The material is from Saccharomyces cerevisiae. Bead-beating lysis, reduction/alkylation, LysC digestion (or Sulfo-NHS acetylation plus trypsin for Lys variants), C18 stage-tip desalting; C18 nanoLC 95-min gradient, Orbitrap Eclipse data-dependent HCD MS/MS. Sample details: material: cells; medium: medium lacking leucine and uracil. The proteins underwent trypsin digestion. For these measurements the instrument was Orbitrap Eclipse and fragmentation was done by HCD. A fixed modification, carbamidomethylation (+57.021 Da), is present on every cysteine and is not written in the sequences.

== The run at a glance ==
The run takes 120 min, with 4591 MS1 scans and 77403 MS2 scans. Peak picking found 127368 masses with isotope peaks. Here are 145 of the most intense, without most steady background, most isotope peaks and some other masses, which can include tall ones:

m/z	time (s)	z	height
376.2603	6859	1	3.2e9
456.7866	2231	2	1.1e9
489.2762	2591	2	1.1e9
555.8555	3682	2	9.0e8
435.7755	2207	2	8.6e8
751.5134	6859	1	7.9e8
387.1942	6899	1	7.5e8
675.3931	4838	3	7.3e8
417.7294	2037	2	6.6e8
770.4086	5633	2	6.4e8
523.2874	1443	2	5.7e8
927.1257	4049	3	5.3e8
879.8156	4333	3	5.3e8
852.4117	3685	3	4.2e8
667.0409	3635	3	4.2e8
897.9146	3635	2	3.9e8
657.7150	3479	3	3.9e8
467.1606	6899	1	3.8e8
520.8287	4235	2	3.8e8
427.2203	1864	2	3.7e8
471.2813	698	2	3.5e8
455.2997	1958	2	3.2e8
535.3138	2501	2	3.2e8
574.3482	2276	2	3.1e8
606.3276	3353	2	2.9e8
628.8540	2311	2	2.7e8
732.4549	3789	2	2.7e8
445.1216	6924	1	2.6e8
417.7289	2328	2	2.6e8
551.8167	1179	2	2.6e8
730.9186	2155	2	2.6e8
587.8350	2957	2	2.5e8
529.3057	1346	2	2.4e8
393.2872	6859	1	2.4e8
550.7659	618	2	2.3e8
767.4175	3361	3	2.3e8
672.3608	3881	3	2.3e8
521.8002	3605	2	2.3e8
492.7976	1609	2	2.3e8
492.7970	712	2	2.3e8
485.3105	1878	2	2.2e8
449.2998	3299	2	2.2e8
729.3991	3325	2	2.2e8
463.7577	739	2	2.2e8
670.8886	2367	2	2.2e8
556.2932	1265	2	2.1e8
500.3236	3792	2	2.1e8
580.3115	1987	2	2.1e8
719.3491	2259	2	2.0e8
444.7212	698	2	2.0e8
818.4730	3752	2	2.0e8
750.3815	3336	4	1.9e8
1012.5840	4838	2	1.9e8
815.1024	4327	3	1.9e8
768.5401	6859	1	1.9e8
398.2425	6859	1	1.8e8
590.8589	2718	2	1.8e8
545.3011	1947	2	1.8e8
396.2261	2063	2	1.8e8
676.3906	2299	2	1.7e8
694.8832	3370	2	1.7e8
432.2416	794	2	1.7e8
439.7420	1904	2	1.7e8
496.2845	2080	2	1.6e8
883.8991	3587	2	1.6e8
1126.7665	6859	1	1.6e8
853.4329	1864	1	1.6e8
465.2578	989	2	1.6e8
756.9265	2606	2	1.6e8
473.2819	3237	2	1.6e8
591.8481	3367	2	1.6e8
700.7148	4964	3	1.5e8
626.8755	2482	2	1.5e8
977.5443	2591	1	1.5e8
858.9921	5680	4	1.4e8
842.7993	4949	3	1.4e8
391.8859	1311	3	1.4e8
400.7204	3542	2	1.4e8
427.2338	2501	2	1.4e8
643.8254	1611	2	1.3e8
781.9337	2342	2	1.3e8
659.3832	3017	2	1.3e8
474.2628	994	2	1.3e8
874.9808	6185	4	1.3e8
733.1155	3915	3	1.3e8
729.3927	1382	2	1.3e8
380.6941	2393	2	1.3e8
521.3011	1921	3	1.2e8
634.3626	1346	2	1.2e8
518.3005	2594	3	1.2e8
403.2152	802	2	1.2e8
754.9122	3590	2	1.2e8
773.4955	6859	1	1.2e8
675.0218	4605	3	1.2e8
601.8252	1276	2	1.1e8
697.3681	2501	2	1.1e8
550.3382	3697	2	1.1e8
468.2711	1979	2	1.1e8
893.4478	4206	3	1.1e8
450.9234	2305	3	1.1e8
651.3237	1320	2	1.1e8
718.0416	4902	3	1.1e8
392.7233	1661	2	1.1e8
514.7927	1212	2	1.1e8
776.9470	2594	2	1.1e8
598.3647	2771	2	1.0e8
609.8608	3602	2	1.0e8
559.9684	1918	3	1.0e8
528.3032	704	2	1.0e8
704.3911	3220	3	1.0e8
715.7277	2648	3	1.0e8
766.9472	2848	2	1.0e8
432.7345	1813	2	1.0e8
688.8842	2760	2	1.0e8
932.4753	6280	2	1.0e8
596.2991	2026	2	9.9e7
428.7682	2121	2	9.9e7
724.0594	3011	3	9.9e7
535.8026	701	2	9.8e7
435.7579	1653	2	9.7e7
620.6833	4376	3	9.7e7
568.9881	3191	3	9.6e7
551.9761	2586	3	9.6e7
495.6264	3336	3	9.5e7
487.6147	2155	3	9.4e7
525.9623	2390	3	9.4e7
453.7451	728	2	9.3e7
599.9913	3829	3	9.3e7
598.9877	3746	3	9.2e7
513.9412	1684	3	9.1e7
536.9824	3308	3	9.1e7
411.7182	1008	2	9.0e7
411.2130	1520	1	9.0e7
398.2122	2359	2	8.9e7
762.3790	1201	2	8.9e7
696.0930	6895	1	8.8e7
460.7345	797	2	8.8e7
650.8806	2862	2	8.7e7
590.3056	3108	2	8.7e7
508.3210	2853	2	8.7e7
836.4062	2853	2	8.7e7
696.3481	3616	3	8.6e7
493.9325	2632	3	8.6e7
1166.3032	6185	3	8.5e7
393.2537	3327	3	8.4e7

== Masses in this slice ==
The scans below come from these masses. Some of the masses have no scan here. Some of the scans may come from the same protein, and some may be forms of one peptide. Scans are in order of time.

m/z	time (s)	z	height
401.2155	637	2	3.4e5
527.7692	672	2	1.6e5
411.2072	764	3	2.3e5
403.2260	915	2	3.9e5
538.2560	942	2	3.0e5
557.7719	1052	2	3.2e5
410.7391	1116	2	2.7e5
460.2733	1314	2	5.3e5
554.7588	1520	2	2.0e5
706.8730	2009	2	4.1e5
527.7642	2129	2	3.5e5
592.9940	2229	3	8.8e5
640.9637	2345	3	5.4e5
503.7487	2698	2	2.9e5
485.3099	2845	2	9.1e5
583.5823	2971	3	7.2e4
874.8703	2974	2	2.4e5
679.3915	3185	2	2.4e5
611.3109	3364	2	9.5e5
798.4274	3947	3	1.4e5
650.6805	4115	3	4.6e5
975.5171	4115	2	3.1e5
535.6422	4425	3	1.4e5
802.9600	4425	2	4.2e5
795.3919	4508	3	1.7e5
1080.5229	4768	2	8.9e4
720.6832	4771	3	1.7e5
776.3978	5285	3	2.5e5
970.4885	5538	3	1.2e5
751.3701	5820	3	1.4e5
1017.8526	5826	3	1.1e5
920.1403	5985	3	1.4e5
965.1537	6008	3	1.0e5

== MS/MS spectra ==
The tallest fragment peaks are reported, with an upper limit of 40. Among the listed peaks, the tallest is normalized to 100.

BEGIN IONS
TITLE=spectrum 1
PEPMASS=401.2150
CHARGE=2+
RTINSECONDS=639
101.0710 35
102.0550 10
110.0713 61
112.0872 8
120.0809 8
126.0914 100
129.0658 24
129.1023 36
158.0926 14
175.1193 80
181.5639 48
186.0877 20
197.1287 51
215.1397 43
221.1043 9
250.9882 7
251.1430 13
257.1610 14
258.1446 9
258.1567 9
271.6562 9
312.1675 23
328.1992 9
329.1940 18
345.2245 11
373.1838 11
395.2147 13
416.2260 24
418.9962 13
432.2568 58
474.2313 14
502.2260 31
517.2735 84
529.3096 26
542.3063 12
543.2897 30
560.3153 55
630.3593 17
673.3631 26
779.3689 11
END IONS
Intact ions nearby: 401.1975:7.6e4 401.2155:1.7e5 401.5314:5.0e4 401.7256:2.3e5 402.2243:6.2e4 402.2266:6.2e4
Top candidate: GAGVTSPGR
Estimated confidence: 95%
Protein: Monoglyceride lipase (YJU3, P28321)
Peak annotations: a2 (101.0710), imm(R-NH3) (112.0872), b2 (129.0658), a3 (158.0926), y1 (175.1193), b3 (186.0877), int GVT (258.1446), y3-NH3 (312.1675), y3 (329.1940), y4 (416.2260), y5 (517.2735), y7 (673.3631)

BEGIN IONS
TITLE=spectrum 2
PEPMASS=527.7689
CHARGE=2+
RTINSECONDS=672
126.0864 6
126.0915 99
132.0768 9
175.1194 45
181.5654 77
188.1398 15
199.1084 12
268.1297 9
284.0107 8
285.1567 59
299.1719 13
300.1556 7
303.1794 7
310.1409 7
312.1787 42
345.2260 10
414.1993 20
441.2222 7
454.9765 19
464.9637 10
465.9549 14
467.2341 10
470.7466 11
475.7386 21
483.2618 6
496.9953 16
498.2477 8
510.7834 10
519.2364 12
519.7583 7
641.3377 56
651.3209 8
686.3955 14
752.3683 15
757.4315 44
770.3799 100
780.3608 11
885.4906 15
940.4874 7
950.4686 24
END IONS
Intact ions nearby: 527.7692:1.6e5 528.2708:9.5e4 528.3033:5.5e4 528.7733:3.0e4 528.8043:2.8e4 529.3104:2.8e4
Top candidate: NK(ac)ELSEHR
Estimated confidence: 99%
Protein: tRNA-dihydrouridine(47) synthase [NAD(P)(+)] (DUS3, Q06053)
Peak annotations: imm(K(ac)-NH3) (126.0915), y1 (175.1194), b2-NH3 (268.1297), b2 (285.1567), int K(ac)E (300.1556), y2 (312.1787), b3 (414.1993), y3 (441.2222), y7++ (470.7466), y5 (641.3377), y6-H2O (752.3683), y6 (770.3799), y7 (940.4874)

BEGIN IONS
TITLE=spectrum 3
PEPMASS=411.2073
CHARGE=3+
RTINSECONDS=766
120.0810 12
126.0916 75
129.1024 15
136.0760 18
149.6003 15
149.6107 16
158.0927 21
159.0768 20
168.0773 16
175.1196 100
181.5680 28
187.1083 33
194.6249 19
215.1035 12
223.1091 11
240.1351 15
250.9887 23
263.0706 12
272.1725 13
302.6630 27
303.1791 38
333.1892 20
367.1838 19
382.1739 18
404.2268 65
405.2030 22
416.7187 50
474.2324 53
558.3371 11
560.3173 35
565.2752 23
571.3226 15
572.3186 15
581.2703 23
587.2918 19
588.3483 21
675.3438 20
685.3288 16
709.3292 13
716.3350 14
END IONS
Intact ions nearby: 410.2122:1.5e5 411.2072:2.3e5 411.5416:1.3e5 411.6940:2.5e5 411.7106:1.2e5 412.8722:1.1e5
Top candidate: QGVDVESEGRR
Estimated confidence: 99%
Protein: Phospholipid-transporting ATPase DNF2 (DNF2, Q12675)
Peak annotations: a2 (158.0927), b2-H2O (168.0773), y1 (175.1196), y3++ (194.6249), y5++ (302.6630), y6++ (367.1838), b4-H2O (382.1739), p-H2O+++ (405.2030), y7++ (416.7187), y8++ (474.2324), y5-NH3 (587.2918), y6-NH3 (716.3350)

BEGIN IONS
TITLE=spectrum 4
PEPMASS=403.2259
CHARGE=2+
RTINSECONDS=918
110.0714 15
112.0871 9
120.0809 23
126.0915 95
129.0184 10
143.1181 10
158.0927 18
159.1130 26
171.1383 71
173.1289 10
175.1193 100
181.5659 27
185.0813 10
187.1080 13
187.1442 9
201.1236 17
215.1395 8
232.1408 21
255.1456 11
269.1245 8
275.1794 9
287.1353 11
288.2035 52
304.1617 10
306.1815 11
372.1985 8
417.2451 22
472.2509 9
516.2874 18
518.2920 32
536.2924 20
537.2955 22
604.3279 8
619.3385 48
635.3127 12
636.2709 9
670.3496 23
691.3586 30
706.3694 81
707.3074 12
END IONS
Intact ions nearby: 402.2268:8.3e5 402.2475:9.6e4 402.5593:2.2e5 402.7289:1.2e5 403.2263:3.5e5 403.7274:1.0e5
Top candidate: VSTTLER
Estimated confidence: 95%
Protein: Phospholipid-transporting ATPase DNF2 (DNF2, Q12675)
Peak annotations: imm(R-NH3) (112.0871), y1-NH3 (158.0927), a2 (159.1130), y1 (175.1193), b2 (187.1080), y2-NH3 (287.1353), y2 (304.1617), y3 (417.2451), y4 (518.2920), y5 (619.3385), y6 (706.3694)

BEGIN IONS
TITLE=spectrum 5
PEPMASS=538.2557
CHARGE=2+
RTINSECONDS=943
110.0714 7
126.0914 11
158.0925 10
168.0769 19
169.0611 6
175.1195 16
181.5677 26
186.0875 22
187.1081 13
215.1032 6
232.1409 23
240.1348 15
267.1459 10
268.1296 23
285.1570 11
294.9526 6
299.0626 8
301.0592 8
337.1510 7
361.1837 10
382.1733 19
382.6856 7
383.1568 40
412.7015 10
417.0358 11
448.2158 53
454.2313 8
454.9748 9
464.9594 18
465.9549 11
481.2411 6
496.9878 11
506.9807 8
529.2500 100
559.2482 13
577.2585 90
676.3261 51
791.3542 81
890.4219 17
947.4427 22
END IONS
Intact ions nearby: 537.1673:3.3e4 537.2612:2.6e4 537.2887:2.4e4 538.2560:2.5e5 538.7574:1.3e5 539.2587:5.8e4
Top candidate: QGVDVESEGR
Estimated confidence: 99%
Protein: Phospholipid-transporting ATPase DNF2 (DNF2, Q12675)
Peak annotations: a2 (158.0925), b2-H2O (168.0769), b2-NH3 (169.0611), y1 (175.1195), b2 (186.0875), int VD-CO (187.1081), int VD (215.1032), y2 (232.1409), b3-H2O (267.1459), b3-NH3 (268.1296), b3 (285.1570), y3 (361.1837), b4-H2O (382.1733), b4-NH3 (383.1568), y4 (448.2158), b5-H2O (481.2411), p-H2O++ (529.2500), y5-H2O (559.2482), y5 (577.2585), y6 (676.3261), y7 (791.3542), y8 (890.4219), y9 (947.4427)

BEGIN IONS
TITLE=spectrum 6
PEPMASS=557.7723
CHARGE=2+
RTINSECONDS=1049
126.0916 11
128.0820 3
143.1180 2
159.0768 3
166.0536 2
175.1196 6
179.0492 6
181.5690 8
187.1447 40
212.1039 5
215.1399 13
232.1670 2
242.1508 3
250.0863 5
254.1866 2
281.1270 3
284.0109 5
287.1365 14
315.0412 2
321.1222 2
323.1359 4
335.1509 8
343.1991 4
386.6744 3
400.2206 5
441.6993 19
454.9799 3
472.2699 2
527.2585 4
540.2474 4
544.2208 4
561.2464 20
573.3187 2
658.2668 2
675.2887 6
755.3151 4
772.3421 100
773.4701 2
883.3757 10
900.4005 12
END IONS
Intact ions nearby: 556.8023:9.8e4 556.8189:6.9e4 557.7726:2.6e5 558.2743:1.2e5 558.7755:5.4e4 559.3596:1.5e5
Top candidate: TLQPNPECR
Estimated confidence: 99%
Protein: Phospholipid-transporting ATPase DNF2 (DNF2, Q12675)
Peak annotations: y1 (175.1196), a2 (187.1447), int PN (212.1039), b2 (215.1399), int LQ (242.1508), y4++ (281.1270), y2 (335.1509), b3 (343.1991), y6++ (386.6744), y7-H2O++ (441.6993), y4-NH3 (544.2208), y4 (561.2464), y5-NH3 (658.2668), y5 (675.2887), y6-NH3 (755.3151), y6 (772.3421), y7-NH3 (883.3757), y7 (900.4005)

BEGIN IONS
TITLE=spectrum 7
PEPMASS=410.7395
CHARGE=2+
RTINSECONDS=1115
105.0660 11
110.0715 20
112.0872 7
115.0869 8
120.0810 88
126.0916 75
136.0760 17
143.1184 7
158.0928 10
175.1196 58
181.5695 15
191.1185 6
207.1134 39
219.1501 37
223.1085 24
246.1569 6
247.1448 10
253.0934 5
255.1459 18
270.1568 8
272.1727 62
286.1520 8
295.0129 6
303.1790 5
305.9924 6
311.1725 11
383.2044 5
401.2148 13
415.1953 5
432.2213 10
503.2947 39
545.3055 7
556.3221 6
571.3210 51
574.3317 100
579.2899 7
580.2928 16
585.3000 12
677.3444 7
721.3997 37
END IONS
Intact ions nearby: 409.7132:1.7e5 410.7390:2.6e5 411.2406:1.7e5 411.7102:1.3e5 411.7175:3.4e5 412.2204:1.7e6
Top candidate: VFASK(ac)AR
Estimated confidence: 90%
Protein: Vacuolar protein sorting-associated protein 27 (VPS27, P40343)
Peak annotations: imm(R-NH3) (112.0872), imm(F) (120.0810), imm(K(ac)-NH3) (126.0916), imm(K(ac)) (143.1184), y1-NH3 (158.0928), y1 (175.1196), a2 (219.1501), y2 (246.1569), b2 (247.1448), y4 (503.2947), y5-H2O (556.3221), y5 (574.3317), y6 (721.3997)

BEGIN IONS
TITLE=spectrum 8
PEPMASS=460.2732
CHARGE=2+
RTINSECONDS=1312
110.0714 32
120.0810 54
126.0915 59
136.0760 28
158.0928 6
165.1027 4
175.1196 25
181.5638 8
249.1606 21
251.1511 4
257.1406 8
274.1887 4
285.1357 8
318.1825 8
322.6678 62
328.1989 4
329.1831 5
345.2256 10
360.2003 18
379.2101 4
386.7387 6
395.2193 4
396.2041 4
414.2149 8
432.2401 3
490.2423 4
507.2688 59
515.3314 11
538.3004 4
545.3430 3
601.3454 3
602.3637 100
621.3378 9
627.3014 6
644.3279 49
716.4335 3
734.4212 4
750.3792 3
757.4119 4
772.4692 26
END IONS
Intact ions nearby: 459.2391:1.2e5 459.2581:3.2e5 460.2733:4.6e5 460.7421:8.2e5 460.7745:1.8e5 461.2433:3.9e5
Top candidate: K(ac)FSLLNR
Estimated confidence: 20%
Lower-ranked matches: FK(ac)SLLNR [10%]
Protein: Vacuolar protein sorting-associated protein 27 (VPS27, P40343), if the peptide is right
Peak annotations under the best match: imm(F) (120.0810), imm(K(ac)-NH3) (126.0915), y1-NH3 (158.0928), y1 (175.1196), b2 (318.1825), y4 (515.3314), y5 (602.3637)
Another precursor seems to contribute: YIHFANR (2+), giving y3 (360.2003), b3 (414.2149), y4 (507.2688), y5 (644.3279), y6 (757.4119)

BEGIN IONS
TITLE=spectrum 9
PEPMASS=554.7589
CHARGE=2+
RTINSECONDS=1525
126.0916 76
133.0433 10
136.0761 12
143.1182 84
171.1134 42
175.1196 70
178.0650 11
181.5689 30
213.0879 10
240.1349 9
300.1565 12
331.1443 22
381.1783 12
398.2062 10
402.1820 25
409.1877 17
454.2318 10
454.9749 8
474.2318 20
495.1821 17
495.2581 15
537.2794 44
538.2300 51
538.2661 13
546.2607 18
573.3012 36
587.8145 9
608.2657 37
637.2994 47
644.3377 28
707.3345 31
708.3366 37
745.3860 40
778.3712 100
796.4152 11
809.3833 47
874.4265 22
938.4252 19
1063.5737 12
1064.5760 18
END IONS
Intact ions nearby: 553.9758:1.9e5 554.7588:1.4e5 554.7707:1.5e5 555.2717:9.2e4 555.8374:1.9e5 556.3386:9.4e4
Top candidate: CK(ac)AVICCR
Estimated confidence: 50%
Lower-ranked matches: CK(ac)AVLCCR [50%]
Protein: Phospholipid-transporting ATPase DNF2 (DNF2, Q12675) (or a close relative)
Peak annotations under the best match: imm(K(ac)-NH3) (126.0916), a1 (133.0433), imm(K(ac)) (143.1182), y1 (175.1196), b2 (331.1443), y6-NH3++ (381.1783), b3 (402.1820), y3 (495.1821), y4 (608.2657), y5 (707.3345), y6 (778.3712)

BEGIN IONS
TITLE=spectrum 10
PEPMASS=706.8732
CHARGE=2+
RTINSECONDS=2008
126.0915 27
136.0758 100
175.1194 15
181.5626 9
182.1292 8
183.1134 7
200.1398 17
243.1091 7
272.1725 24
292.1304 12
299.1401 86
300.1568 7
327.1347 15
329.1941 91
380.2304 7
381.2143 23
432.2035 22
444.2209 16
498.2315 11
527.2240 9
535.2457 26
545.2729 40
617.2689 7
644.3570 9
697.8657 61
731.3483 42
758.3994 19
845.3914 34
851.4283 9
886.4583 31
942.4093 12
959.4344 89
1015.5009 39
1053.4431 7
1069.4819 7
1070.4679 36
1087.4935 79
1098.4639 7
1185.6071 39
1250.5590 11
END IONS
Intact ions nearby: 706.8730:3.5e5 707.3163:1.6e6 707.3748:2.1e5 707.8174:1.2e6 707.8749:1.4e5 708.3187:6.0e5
Top candidate: QVK(ac)EQNVLCPR
Estimated confidence: 99%
Protein: tRNA-dihydrouridine(47) synthase [NAD(P)(+)] (DUS3, Q06053)
Peak annotations: imm(K(ac)-NH3) (126.0915), y1 (175.1194), a2 (200.1398), y2 (272.1725), b3-H2O (380.2304), b3-NH3 (381.2143), y3 (432.2035), y5 (644.3570), p-H2O++ (697.8657), y6 (758.3994), b7-NH3 (851.4283), y7 (886.4583), y8 (1015.5009), y9 (1185.6071)

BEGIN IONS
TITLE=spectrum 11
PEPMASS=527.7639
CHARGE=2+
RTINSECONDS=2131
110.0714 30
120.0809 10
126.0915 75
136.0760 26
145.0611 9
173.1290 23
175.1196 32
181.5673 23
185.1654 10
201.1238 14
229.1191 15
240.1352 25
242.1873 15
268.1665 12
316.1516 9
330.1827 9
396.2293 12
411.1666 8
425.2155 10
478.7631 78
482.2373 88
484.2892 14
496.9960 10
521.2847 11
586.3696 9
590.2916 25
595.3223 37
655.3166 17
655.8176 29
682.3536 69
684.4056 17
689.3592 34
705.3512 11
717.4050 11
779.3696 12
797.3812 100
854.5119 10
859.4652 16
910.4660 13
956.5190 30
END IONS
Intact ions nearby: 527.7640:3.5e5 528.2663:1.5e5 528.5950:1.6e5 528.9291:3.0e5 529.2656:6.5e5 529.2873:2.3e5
Top candidate: GSLDSIGSYR
Estimated confidence: 99%
Protein: Phospholipid-transporting ATPase DNF2 (DNF2, Q12675)
Peak annotations: imm(Y) (136.0760), b2 (145.0611), int SL-CO (173.1290), y1 (175.1196), int SL (201.1238), int LD (229.1191), b3-H2O (240.1352), int SLD (316.1516), y3 (425.2155), y4 (482.2373), y5 (595.3223), y6 (682.3536), y7-H2O (779.3696), y7 (797.3812), y8 (910.4660)

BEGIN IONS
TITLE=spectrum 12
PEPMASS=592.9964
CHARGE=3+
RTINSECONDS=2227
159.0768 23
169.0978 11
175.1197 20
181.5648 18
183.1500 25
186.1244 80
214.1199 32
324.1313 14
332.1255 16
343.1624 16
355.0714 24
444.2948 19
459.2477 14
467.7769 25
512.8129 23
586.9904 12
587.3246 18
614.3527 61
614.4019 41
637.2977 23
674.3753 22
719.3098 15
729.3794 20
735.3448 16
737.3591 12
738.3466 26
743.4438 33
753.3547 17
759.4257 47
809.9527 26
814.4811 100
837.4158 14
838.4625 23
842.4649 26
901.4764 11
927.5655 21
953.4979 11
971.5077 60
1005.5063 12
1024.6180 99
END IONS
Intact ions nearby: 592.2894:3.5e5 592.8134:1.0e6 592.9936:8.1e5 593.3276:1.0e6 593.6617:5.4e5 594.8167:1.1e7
Top candidate: TGTK(ac)EGHPIAEGLVK(ac)R
Estimated confidence: 90%
Protein: tRNA-dihydrouridine(47) synthase [NAD(P)(+)] (DUS3, Q06053)
Peak annotations: b2 (159.0768), y1 (175.1197), int EGH (324.1313), y3 (444.2948), y9++ (512.8129), p-H2O+++ (586.9904), p-H2O+++ isotope (587.3246), y5 (614.4019), y12++ (674.3753), b7-H2O (735.3448), y6 (743.4438), b7 (753.3547), y13++ (759.4257), y14++ (809.9527), y7 (814.4811), y15++ (838.4625), y8 (927.5655), y9 (1024.6180)

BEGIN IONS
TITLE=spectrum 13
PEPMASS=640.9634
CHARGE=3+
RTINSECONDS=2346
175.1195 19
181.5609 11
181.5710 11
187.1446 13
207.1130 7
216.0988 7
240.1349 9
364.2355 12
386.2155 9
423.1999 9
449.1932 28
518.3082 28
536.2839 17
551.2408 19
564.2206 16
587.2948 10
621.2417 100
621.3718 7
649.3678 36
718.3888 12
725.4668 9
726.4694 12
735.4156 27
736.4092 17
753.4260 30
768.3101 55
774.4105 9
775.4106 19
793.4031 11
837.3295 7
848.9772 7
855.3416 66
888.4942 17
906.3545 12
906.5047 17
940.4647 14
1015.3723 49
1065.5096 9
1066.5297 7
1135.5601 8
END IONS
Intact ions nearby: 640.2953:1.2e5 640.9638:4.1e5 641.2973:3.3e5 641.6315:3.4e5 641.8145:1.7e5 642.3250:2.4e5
Top candidate: LIHGDISK(ac)CSFGDNCR
Estimated confidence: 99%
Protein: tRNA-dihydrouridine(47) synthase [NAD(P)(+)] (DUS3, Q06053)
Peak annotations: y1 (175.1195), b3 (364.2355), int IHGD (423.1999), y3 (449.1932), b5 (536.2839), y4 (564.2206), y5 (621.2417), a6 (621.3718), b6 (649.3678), b7-H2O (718.3888), y6 (768.3101), y7-H2O (837.3295), y7 (855.3416), b8-H2O (888.4942), b8 (906.5047), y8 (1015.3723), b9 (1066.5297), b10-H2O (1135.5601)

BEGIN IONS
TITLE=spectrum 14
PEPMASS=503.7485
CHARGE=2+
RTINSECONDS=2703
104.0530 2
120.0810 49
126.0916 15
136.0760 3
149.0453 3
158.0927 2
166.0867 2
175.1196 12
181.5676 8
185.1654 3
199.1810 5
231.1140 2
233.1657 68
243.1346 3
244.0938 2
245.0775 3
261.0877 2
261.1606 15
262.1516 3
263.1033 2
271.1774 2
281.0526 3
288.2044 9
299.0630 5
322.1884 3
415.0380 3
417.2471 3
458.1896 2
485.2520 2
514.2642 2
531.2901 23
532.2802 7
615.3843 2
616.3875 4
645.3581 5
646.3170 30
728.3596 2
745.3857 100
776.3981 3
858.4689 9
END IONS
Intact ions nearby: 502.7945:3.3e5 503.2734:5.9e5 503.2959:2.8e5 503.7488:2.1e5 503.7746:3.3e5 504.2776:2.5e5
Top candidate: ETMIDELR
Estimated confidence: 90%
Protein: Phospholipid-transporting ATPase DNF2 (DNF2, Q12675)
Peak annotations: imm(M) (104.0530), y1-NH3 (158.0927), y1 (175.1196), y2-NH3 (271.1774), y2 (288.2044), y3 (417.2471), y4-H2O (514.2642), y4 (532.2802), y5 (645.3581), y6 (776.3981)
Another precursor seems to contribute: FIVDNELR (2+), giving b2 (261.1606), y4 (531.2901), y5 (646.3170), y6 (745.3857), y7 (858.4689)

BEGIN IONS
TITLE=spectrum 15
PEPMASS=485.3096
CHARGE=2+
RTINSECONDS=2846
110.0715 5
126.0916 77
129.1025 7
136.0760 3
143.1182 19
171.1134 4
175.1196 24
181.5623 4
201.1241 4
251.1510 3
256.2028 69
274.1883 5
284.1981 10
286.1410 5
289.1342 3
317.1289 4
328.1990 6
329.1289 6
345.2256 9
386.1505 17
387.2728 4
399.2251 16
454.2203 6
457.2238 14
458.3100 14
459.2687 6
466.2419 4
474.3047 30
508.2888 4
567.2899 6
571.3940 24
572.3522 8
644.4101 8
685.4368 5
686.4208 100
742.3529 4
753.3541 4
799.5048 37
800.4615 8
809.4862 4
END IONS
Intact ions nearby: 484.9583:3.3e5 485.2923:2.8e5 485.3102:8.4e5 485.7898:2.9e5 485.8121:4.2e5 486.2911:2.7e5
Top candidate: K(ac)LDLIK(ac)R
Estimated confidence: 90%
Protein: tRNA-dihydrouridine(47) synthase [NAD(P)(+)] (DUS3, Q06053)
Peak annotations: imm(K(ac)-NH3) (126.0916), a1 (143.1182), y1 (175.1196), a2 (256.2028), b2 (284.1981), y2-NH3 (328.1990), y2 (345.2256), b3 (399.2251), y3 (458.3100), y4 (571.3940), y5 (686.4208), y6 (799.5048)

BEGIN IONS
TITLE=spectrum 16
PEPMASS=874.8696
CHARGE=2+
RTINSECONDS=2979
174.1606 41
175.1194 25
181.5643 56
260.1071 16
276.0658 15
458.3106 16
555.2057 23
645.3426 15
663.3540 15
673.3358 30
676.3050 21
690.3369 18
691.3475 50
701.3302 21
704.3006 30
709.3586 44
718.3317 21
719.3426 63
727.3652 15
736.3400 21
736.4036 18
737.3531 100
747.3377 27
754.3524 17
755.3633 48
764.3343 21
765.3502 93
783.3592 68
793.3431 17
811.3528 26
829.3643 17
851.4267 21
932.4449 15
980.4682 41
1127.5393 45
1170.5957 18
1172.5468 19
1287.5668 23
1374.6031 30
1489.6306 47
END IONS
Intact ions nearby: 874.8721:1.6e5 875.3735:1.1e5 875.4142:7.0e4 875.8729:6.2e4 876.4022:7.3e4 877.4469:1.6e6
Top candidate: VCDSCFEDYDLK(ac)R
Estimated confidence: 99%
Protein: Vacuolar protein sorting-associated protein 27 (VPS27, P40343)
Peak annotations: y1 (175.1194), b2 (260.1071), y3 (458.3106), y5 (736.4036), y6 (851.4267), y7 (980.4682), y8 (1127.5393), y9 (1287.5668), y10 (1374.6031), y11 (1489.6306)

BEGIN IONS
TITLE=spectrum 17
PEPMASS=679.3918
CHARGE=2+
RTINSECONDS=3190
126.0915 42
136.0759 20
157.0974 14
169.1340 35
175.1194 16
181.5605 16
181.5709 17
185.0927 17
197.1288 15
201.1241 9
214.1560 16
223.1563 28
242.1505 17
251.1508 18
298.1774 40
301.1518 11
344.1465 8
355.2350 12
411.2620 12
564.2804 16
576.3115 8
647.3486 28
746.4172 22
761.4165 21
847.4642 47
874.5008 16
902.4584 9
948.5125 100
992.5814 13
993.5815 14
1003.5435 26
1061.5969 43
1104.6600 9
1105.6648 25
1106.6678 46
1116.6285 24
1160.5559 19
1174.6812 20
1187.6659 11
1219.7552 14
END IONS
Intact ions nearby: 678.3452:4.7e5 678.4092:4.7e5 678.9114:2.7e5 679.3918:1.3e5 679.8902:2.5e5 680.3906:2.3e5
Top candidate: K(ac)AIELSLK(ac)ESR
Estimated confidence: 90%
Protein: Vacuolar protein sorting-associated protein 27 (VPS27, P40343)
Peak annotations: imm(K(ac)-NH3) (126.0915), y1 (175.1194), a2 (214.1560), b2 (242.1505), b3 (355.2350), y6 (761.4165), y7 (874.5008), y8 (1003.5435), y9 (1116.6285), y10 (1187.6659)

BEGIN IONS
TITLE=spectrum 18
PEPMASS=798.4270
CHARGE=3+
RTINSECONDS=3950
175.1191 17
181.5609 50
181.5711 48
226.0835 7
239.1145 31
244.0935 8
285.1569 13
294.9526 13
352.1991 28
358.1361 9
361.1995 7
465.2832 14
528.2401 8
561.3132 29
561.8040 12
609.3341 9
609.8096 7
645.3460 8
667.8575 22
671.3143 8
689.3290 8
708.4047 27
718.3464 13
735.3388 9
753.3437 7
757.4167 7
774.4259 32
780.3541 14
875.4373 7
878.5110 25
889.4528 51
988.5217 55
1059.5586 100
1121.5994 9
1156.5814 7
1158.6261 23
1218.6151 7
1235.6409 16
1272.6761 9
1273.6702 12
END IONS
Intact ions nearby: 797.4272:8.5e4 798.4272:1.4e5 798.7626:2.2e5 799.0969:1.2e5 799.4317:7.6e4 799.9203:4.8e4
Top candidate: THILSGVK(ac)NENVAVDNVSLWR
Estimated confidence: 99%
Protein: Phospholipid-transporting ATPase DNF2 (DNF2, Q12675)
Peak annotations: y1 (175.1191), int NE-H2O (226.0835), b2 (239.1145), int NE (244.0935), int K(ac)N (285.1569), b3 (352.1991), int NEN (358.1361), y2 (361.1995), b4 (465.2832), int K(ac)NEN (528.2401), y4 (561.3132), b6 (609.3341), b11-NH3++ (609.8096), b12++ (667.8575), b7 (708.4047), y6 (774.4259), b8 (878.5110), y7 (889.4528), y8 (988.5217), y9 (1059.5586), b10 (1121.5994), y10 (1158.6261), b11-NH3 (1218.6151), b11 (1235.6409), y11 (1272.6761), y11 isotope (1273.6702)

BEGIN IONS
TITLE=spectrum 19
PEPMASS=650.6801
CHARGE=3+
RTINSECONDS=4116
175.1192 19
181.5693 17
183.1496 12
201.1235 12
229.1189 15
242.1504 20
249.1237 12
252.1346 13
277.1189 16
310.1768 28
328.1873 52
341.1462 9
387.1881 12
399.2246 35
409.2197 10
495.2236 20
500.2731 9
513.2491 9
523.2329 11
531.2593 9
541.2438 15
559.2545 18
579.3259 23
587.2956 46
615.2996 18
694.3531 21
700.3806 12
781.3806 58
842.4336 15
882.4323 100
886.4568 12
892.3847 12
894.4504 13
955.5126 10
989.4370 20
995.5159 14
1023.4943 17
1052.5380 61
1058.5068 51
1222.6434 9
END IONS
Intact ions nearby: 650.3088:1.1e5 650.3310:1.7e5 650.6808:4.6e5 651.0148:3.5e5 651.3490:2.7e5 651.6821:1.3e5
Top candidate: IDTGLDLK(ac)GITSDK(ac)AYR
Estimated confidence: 90%
Protein: Monoglyceride lipase (YJU3, P28321)
Peak annotations: y1 (175.1192), a2 (201.1235), b2 (229.1189), int K(ac)A (242.1504), b4 (387.1881), int DLK(ac) (399.2246), y3 (409.2197), b5 (500.2731), y4 (579.3259), b6 (615.2996), y5 (694.3531), y6 (781.3806), y7 (882.4323), b9 (955.5126), y8 (995.5159), y9 (1052.5380), y10 (1222.6434)

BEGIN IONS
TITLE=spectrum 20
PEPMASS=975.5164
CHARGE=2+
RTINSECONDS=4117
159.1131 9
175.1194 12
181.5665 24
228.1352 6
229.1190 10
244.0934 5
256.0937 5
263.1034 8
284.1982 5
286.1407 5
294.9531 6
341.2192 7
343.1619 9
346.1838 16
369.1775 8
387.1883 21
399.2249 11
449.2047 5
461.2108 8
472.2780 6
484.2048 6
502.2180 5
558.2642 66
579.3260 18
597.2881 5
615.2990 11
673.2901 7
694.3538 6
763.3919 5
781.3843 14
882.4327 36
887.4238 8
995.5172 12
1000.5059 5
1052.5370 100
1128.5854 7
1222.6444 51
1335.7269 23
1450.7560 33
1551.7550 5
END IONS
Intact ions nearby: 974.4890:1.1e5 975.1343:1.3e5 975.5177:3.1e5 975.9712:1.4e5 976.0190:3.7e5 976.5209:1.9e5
The same neutral mass as scan 19, at another charge and at about the same time. Recurring here: that scan's y1, y4, y5, y6, y7, y8, y9 and y10.
Top candidate: IDTGLDLK(ac)GITSDK(ac)AYR
Estimated confidence: 90%
Protein: Monoglyceride lipase (YJU3, P28321)
Peak annotations: y1 (175.1194), int K(ac)G (228.1352), b2 (229.1190), int LK(ac) (284.1982), int DK(ac) (286.1407), int LK(ac)G (341.2192), b4-H2O (369.1775), b4 (387.1883), int DLK(ac) (399.2249), y4 (579.3260), b6-H2O (597.2881), b6 (615.2990), y5 (694.3538), y6 (781.3843), y7 (882.4327), y8 (995.5172), y9 (1052.5370), y10 (1222.6444), y11 (1335.7269), y12 (1450.7560)

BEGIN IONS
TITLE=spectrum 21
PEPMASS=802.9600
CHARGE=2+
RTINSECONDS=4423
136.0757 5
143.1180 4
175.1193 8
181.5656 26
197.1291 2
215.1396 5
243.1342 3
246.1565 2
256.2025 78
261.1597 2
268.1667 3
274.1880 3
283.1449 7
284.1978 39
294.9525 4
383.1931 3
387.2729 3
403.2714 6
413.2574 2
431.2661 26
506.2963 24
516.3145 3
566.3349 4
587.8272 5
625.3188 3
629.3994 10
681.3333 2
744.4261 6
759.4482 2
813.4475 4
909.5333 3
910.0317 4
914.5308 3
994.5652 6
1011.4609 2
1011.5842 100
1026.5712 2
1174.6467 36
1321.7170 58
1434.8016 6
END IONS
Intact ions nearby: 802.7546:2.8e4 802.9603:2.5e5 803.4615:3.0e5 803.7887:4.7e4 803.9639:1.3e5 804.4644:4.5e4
Top candidate: K(ac)IFYPK(ac)DIEIVR
Estimated confidence: 90%
Protein: Phospholipid-transporting ATPase DNF2 (DNF2, Q12675)
Peak annotations: imm(Y) (136.0757), a1 (143.1180), y1 (175.1193), int IE-CO (215.1396), int IE (243.1342), a2 (256.2025), int IF (261.1597), int PK(ac) (268.1667), y2 (274.1880), b2 (284.1978), int PK(ac)D (383.1931), y3 (387.2729), a3 (403.2714), b3-H2O (413.2574), b3 (431.2661), y8++ (506.2963), y4 (516.3145), y9++ (587.8272), int PK(ac)DIE (625.3188), y5 (629.3994), y6 (744.4261), y7 (914.5308), y8-NH3 (994.5652), y8 (1011.5842), y9 (1174.6467), y10 (1321.7170), y11 (1434.8016)

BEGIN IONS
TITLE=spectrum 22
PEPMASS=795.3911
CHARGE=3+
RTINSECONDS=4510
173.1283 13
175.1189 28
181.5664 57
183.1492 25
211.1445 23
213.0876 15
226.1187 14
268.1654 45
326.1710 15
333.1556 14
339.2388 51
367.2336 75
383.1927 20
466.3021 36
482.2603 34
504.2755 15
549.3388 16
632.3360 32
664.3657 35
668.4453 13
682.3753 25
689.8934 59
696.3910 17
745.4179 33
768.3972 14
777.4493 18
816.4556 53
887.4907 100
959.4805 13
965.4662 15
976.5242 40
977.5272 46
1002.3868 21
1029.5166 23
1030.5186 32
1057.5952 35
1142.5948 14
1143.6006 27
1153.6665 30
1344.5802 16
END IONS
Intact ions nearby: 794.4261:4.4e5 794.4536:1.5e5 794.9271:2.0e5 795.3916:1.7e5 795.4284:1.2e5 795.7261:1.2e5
Top candidate: QEIEEEEDPDLK(ac)AAIQESLR
Estimated confidence: 90%
Protein: Vacuolar protein sorting-associated protein 27 (VPS27, P40343)
Peak annotations: y1 (175.1189), int PDL (326.1710), y4 (504.2755), y5 (632.3360), y6 (745.4179), y7 (816.4556), y8 (887.4907), b8 (1002.3868), y9 (1057.5952)

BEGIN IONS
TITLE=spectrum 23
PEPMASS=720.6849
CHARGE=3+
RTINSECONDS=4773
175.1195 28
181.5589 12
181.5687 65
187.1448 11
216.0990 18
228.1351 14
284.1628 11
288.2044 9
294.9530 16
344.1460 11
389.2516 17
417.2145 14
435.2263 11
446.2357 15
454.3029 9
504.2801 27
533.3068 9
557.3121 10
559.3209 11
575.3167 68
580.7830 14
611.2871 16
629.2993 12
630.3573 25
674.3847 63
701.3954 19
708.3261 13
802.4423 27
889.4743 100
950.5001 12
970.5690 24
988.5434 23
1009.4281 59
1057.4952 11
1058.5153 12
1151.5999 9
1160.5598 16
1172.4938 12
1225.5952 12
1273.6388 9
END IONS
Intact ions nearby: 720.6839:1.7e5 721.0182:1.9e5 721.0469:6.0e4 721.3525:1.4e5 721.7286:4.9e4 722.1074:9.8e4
Top candidate: YTK(ac)SADWDYVSQVADTLR
Estimated confidence: 85%
Lower-ranked matches: (ac)-YTKSADWDYVSQVADTLR [15%]
Protein: tRNA-dihydrouridine(47) synthase [NAD(P)(+)] (DUS3, Q06053)
Peak annotations under the best match: y1 (175.1195), int SQ (216.0990), int QV (228.1351), y2 (288.2044), y3 (389.2516), b3-H2O (417.2145), b3 (435.2263), y4 (504.2801), y5-H2O (557.3121), y5 (575.3167), y6 (674.3847), b6 (708.3261), y7 (802.4423), y8 (889.4743), y9 (988.5434), b8 (1009.4281), y10 (1151.5999), b9 (1172.4938)

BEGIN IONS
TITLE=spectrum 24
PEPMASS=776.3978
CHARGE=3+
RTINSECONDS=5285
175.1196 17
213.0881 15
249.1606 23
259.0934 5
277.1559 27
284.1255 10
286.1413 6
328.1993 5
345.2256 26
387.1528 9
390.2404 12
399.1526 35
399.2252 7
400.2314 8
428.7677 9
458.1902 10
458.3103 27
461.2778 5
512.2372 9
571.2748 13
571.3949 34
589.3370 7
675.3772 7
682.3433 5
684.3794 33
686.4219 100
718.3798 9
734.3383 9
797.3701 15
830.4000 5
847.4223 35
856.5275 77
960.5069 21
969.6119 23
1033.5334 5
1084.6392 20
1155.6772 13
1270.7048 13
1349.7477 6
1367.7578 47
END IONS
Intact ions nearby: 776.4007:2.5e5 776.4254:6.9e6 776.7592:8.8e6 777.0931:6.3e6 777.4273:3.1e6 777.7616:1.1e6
Top candidate: unassigned

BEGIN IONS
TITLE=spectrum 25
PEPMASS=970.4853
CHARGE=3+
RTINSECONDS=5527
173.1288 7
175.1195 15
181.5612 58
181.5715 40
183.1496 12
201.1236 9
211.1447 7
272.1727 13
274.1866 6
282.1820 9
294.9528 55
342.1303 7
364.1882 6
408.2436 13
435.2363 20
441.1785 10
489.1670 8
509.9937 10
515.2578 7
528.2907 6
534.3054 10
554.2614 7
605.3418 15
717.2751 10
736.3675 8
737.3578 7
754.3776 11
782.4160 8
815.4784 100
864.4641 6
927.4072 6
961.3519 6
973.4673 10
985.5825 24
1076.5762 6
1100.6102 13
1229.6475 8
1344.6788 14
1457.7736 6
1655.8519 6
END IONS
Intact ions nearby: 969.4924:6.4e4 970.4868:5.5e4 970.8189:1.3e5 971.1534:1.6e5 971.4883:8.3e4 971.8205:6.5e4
Top candidate: TVYYNLPLPEDM(ox)LDEDGLPLAVYPR
Estimated confidence: 99%
Protein: Phospholipid-transporting ATPase DNF2 (DNF2, Q12675)
Peak annotations: a2 (173.1288), y1 (175.1195), int LP-CO (183.1496), b2 (201.1236), int LP (211.1447), y2 (272.1727), int PLA (282.1820), int PED (342.1303), b3 (364.1882), y7++ (408.2436), y3 (435.2363), int YYN (441.1785), int PEDM(ox) (489.1670), y4 (534.3054), int YYNL (554.2614), y5 (605.3418), int PEDM(ox)LD (717.2751), b6-H2O (736.3675), b6-NH3 (737.3578), b6 (754.3776), y7 (815.4784), y17++ (973.4673), y9 (985.5825), y10 (1100.6102), y11 (1229.6475), y12 (1344.6788), y13 (1457.7736)

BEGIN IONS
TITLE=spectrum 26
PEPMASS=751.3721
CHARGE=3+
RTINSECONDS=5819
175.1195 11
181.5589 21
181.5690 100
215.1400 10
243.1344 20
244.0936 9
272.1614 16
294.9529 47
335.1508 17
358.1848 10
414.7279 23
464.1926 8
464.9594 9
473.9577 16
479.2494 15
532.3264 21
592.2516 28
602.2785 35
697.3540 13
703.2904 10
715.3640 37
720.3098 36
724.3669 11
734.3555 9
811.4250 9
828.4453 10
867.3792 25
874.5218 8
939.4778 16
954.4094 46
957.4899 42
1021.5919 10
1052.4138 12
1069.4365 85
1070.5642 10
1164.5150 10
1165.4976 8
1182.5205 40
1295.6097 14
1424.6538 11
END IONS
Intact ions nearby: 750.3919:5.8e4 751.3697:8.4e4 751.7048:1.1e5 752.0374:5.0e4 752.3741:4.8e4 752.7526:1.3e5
Top candidate: TK(ac)SNEILEIIDSFQQECR
Estimated confidence: 95%
Protein: tRNA-dihydrouridine(47) synthase [NAD(P)(+)] (DUS3, Q06053)
Peak annotations: y1 (175.1195), int EI-CO (215.1400), int EI (243.1344), int NE (244.0936), b2 (272.1614), y2 (335.1508), b6++ (358.1848), b7++ (414.7279), y3 (464.1926), b8++ (479.2494), y4 (592.2516), b5 (602.2785), b6-H2O (697.3540), y5-NH3 (703.2904), b6 (715.3640), y5 (720.3098), b7-NH3 (811.4250), b7 (828.4453), y6 (867.3792), b8-H2O (939.4778), y7 (954.4094), b8 (957.4899), y8-NH3 (1052.4138), y8 (1069.4365), b9 (1070.5642), y9-H2O (1164.5150), y9-NH3 (1165.4976), y9 (1182.5205), y10 (1295.6097), y11 (1424.6538)

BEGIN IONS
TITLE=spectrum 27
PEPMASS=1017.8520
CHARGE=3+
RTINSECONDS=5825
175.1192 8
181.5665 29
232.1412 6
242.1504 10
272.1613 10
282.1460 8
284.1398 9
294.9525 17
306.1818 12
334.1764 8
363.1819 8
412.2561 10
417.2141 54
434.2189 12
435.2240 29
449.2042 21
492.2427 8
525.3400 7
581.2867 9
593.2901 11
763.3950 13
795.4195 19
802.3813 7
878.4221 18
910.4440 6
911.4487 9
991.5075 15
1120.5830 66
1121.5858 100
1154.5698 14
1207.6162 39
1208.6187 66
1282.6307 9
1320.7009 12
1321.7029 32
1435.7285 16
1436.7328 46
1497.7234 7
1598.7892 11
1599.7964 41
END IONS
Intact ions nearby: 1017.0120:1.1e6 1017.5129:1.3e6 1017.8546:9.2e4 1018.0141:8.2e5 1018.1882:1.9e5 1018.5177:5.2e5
Top candidate: GALIK(ac)PWIFEEVESQQYLDK(ac)TSTER
Estimated confidence: 40%
Protein: tRNA-dihydrouridine(47) synthase [NAD(P)(+)] (DUS3, Q06053), if the peptide is right
Peak annotations: y1 (175.1192), b3 (242.1504), y4 (492.2427), b5 (525.3400), y5 (593.2901), y6 (763.3950), y7 (878.4221), y8 (991.5075), y9 (1154.5698), y10 (1282.6307), y12 (1497.7234)

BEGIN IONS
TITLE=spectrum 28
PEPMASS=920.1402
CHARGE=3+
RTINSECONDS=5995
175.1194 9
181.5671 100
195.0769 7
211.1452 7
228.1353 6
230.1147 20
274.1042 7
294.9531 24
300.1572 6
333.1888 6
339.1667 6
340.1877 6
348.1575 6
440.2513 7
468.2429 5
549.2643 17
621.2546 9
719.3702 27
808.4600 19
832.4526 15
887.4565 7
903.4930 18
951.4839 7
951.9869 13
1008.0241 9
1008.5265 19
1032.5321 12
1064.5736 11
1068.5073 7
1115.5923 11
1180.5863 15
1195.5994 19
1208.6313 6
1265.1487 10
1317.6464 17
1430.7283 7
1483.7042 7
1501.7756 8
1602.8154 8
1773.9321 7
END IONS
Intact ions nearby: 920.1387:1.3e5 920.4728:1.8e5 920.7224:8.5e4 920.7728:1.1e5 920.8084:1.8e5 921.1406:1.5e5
Top candidate: TQNDATLLEK(ac)TALHLEEYATEGLR
Estimated confidence: 90%
Protein: Phospholipid-transporting ATPase DNF2 (DNF2, Q12675)
Peak annotations: y1 (175.1194), b2 (230.1147), int EGL (300.1572), y16++ (951.4839), y16++ isotope (951.9869), y17++ (1008.0241), y17++ isotope (1008.5265), y18++ (1064.5736), y10 (1180.5863), y22++ (1265.1487), y11 (1317.6464), y12 (1430.7283), y13 (1501.7756), y14 (1602.8154)

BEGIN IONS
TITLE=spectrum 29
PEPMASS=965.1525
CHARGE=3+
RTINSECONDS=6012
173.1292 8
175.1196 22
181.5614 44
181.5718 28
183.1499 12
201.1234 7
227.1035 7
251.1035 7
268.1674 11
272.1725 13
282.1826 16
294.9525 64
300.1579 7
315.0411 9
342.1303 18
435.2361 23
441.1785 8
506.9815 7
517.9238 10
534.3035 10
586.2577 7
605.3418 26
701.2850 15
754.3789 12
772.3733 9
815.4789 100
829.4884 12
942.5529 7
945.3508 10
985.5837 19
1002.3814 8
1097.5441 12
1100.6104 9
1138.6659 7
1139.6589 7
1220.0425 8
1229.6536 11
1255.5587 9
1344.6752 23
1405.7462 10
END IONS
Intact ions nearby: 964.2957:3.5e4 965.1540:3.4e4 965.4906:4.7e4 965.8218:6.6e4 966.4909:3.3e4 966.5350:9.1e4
Against scan 25, the neutral mass is about 16.00 Da lighter. Recurring here: that scan's y3, y4, y5, y7, y9, y10, y11 and y12.
Top candidate: TVYYNLPLPEDMLDEDGLPLAVYPR
Estimated confidence: 99%
Protein: Phospholipid-transporting ATPase DNF2 (DNF2, Q12675)
Peak annotations: a2 (173.1292), y1 (175.1196), b2 (201.1234), int PE (227.1035), int GLP (268.1674), y2 (272.1725), int PLA (282.1826), int PED (342.1303), y3 (435.2361), int YYN (441.1785), y4 (534.3035), int PEDML (586.2577), y5 (605.3418), int PEDMLD (701.2850), b6 (754.3789), y7 (815.4789), y9 (985.5837), y10 (1100.6104), y11 (1229.6536), y12 (1344.6752)

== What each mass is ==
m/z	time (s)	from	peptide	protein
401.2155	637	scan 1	GAGVTSPGR	YJU3
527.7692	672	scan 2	NK(ac)ELSEHR	DUS3
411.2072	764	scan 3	QGVDVESEGRR	DNF2
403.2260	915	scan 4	VSTTLER	DNF2
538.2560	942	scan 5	QGVDVESEGR	DNF2
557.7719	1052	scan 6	TLQPNPECR	DNF2
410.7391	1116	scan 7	VFASK(ac)AR	VPS27
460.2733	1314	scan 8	K(ac)FSLLNR (only a guess)	VPS27, if the peptide is right
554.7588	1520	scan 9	CK(ac)AVICCR (I or L uncertain)	DNF2 (or a close relative)
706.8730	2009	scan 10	QVK(ac)EQNVLCPR	DUS3
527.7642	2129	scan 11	GSLDSIGSYR	DNF2
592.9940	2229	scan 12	TGTK(ac)EGHPIAEGLVK(ac)R	DUS3
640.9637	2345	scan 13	LIHGDISK(ac)CSFGDNCR	DUS3
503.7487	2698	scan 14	ETMIDELR	DNF2
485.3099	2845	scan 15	K(ac)LDLIK(ac)R	DUS3
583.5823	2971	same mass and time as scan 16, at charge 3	VCDSCFEDYDLK(ac)R	VPS27
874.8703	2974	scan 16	VCDSCFEDYDLK(ac)R	VPS27
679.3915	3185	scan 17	K(ac)AIELSLK(ac)ESR	VPS27
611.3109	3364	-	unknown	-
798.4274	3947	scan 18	THILSGVK(ac)NENVAVDNVSLWR	DNF2
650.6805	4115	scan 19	IDTGLDLK(ac)GITSDK(ac)AYR	YJU3
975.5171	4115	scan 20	IDTGLDLK(ac)GITSDK(ac)AYR	YJU3
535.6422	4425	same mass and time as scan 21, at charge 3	K(ac)IFYPK(ac)DIEIVR	DNF2
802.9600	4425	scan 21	K(ac)IFYPK(ac)DIEIVR	DNF2
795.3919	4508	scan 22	QEIEEEEDPDLK(ac)AAIQESLR	VPS27
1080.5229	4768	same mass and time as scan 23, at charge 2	YTK(ac)SADWDYVSQVADTLR (site uncertain)	DUS3
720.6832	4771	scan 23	YTK(ac)SADWDYVSQVADTLR (site uncertain)	DUS3
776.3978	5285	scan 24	unknown	-
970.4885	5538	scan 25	TVYYNLPLPEDM(ox)LDEDGLPLAVYPR	DNF2
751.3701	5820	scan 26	TK(ac)SNEILEIIDSFQQECR	DUS3
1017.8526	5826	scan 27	GALIK(ac)PWIFEEVESQQYLDK(ac)TSTER (only a guess)	DUS3, if the peptide is right
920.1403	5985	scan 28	TQNDATLLEK(ac)TALHLEEYATEGLR	DNF2
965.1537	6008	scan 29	TVYYNLPLPEDMLDEDGLPLAVYPR	DNF2

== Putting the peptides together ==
- Scans 1, 19 and 20: 2 peptides of Monoglyceride lipase (YJU3, P28321). These scans cover residues 77-85 and 180-196 of its 313 residues.
- Scans 2, 10, 12, 13, 15, 23 and 26: 7 peptides of tRNA-dihydrouridine(47) synthase [NAD(P)(+)] (DUS3, Q06053). These scans cover residues 90-116, 197-203, 208-225, 259-266, 429-444 and 465-482 of its 668 residues. Scan 27 may belong here too.
- Scans 3, 4, 5, 6, 9, 11, 14, 18, 21, 25, 28 and 29: 11 peptides of Phospholipid-transporting ATPase DNF2 (DNF2, Q12675). These scans cover residues 207-231, 315-335, 385-394, 429-437, 749-759, 769-776, 929-952, 1140-1147, 1444-1455 and 1531-1537 of its 1612 residues. 1 of the peptides could also come from a close relative.
- Scans 7, 16, 17 and 22: 4 peptides of Vacuolar protein sorting-associated protein 27 (VPS27, P40343). These scans cover residues 221-233, 265-275, 296-315 and 389-395 of its 622 residues. Scan 8 may belong here too.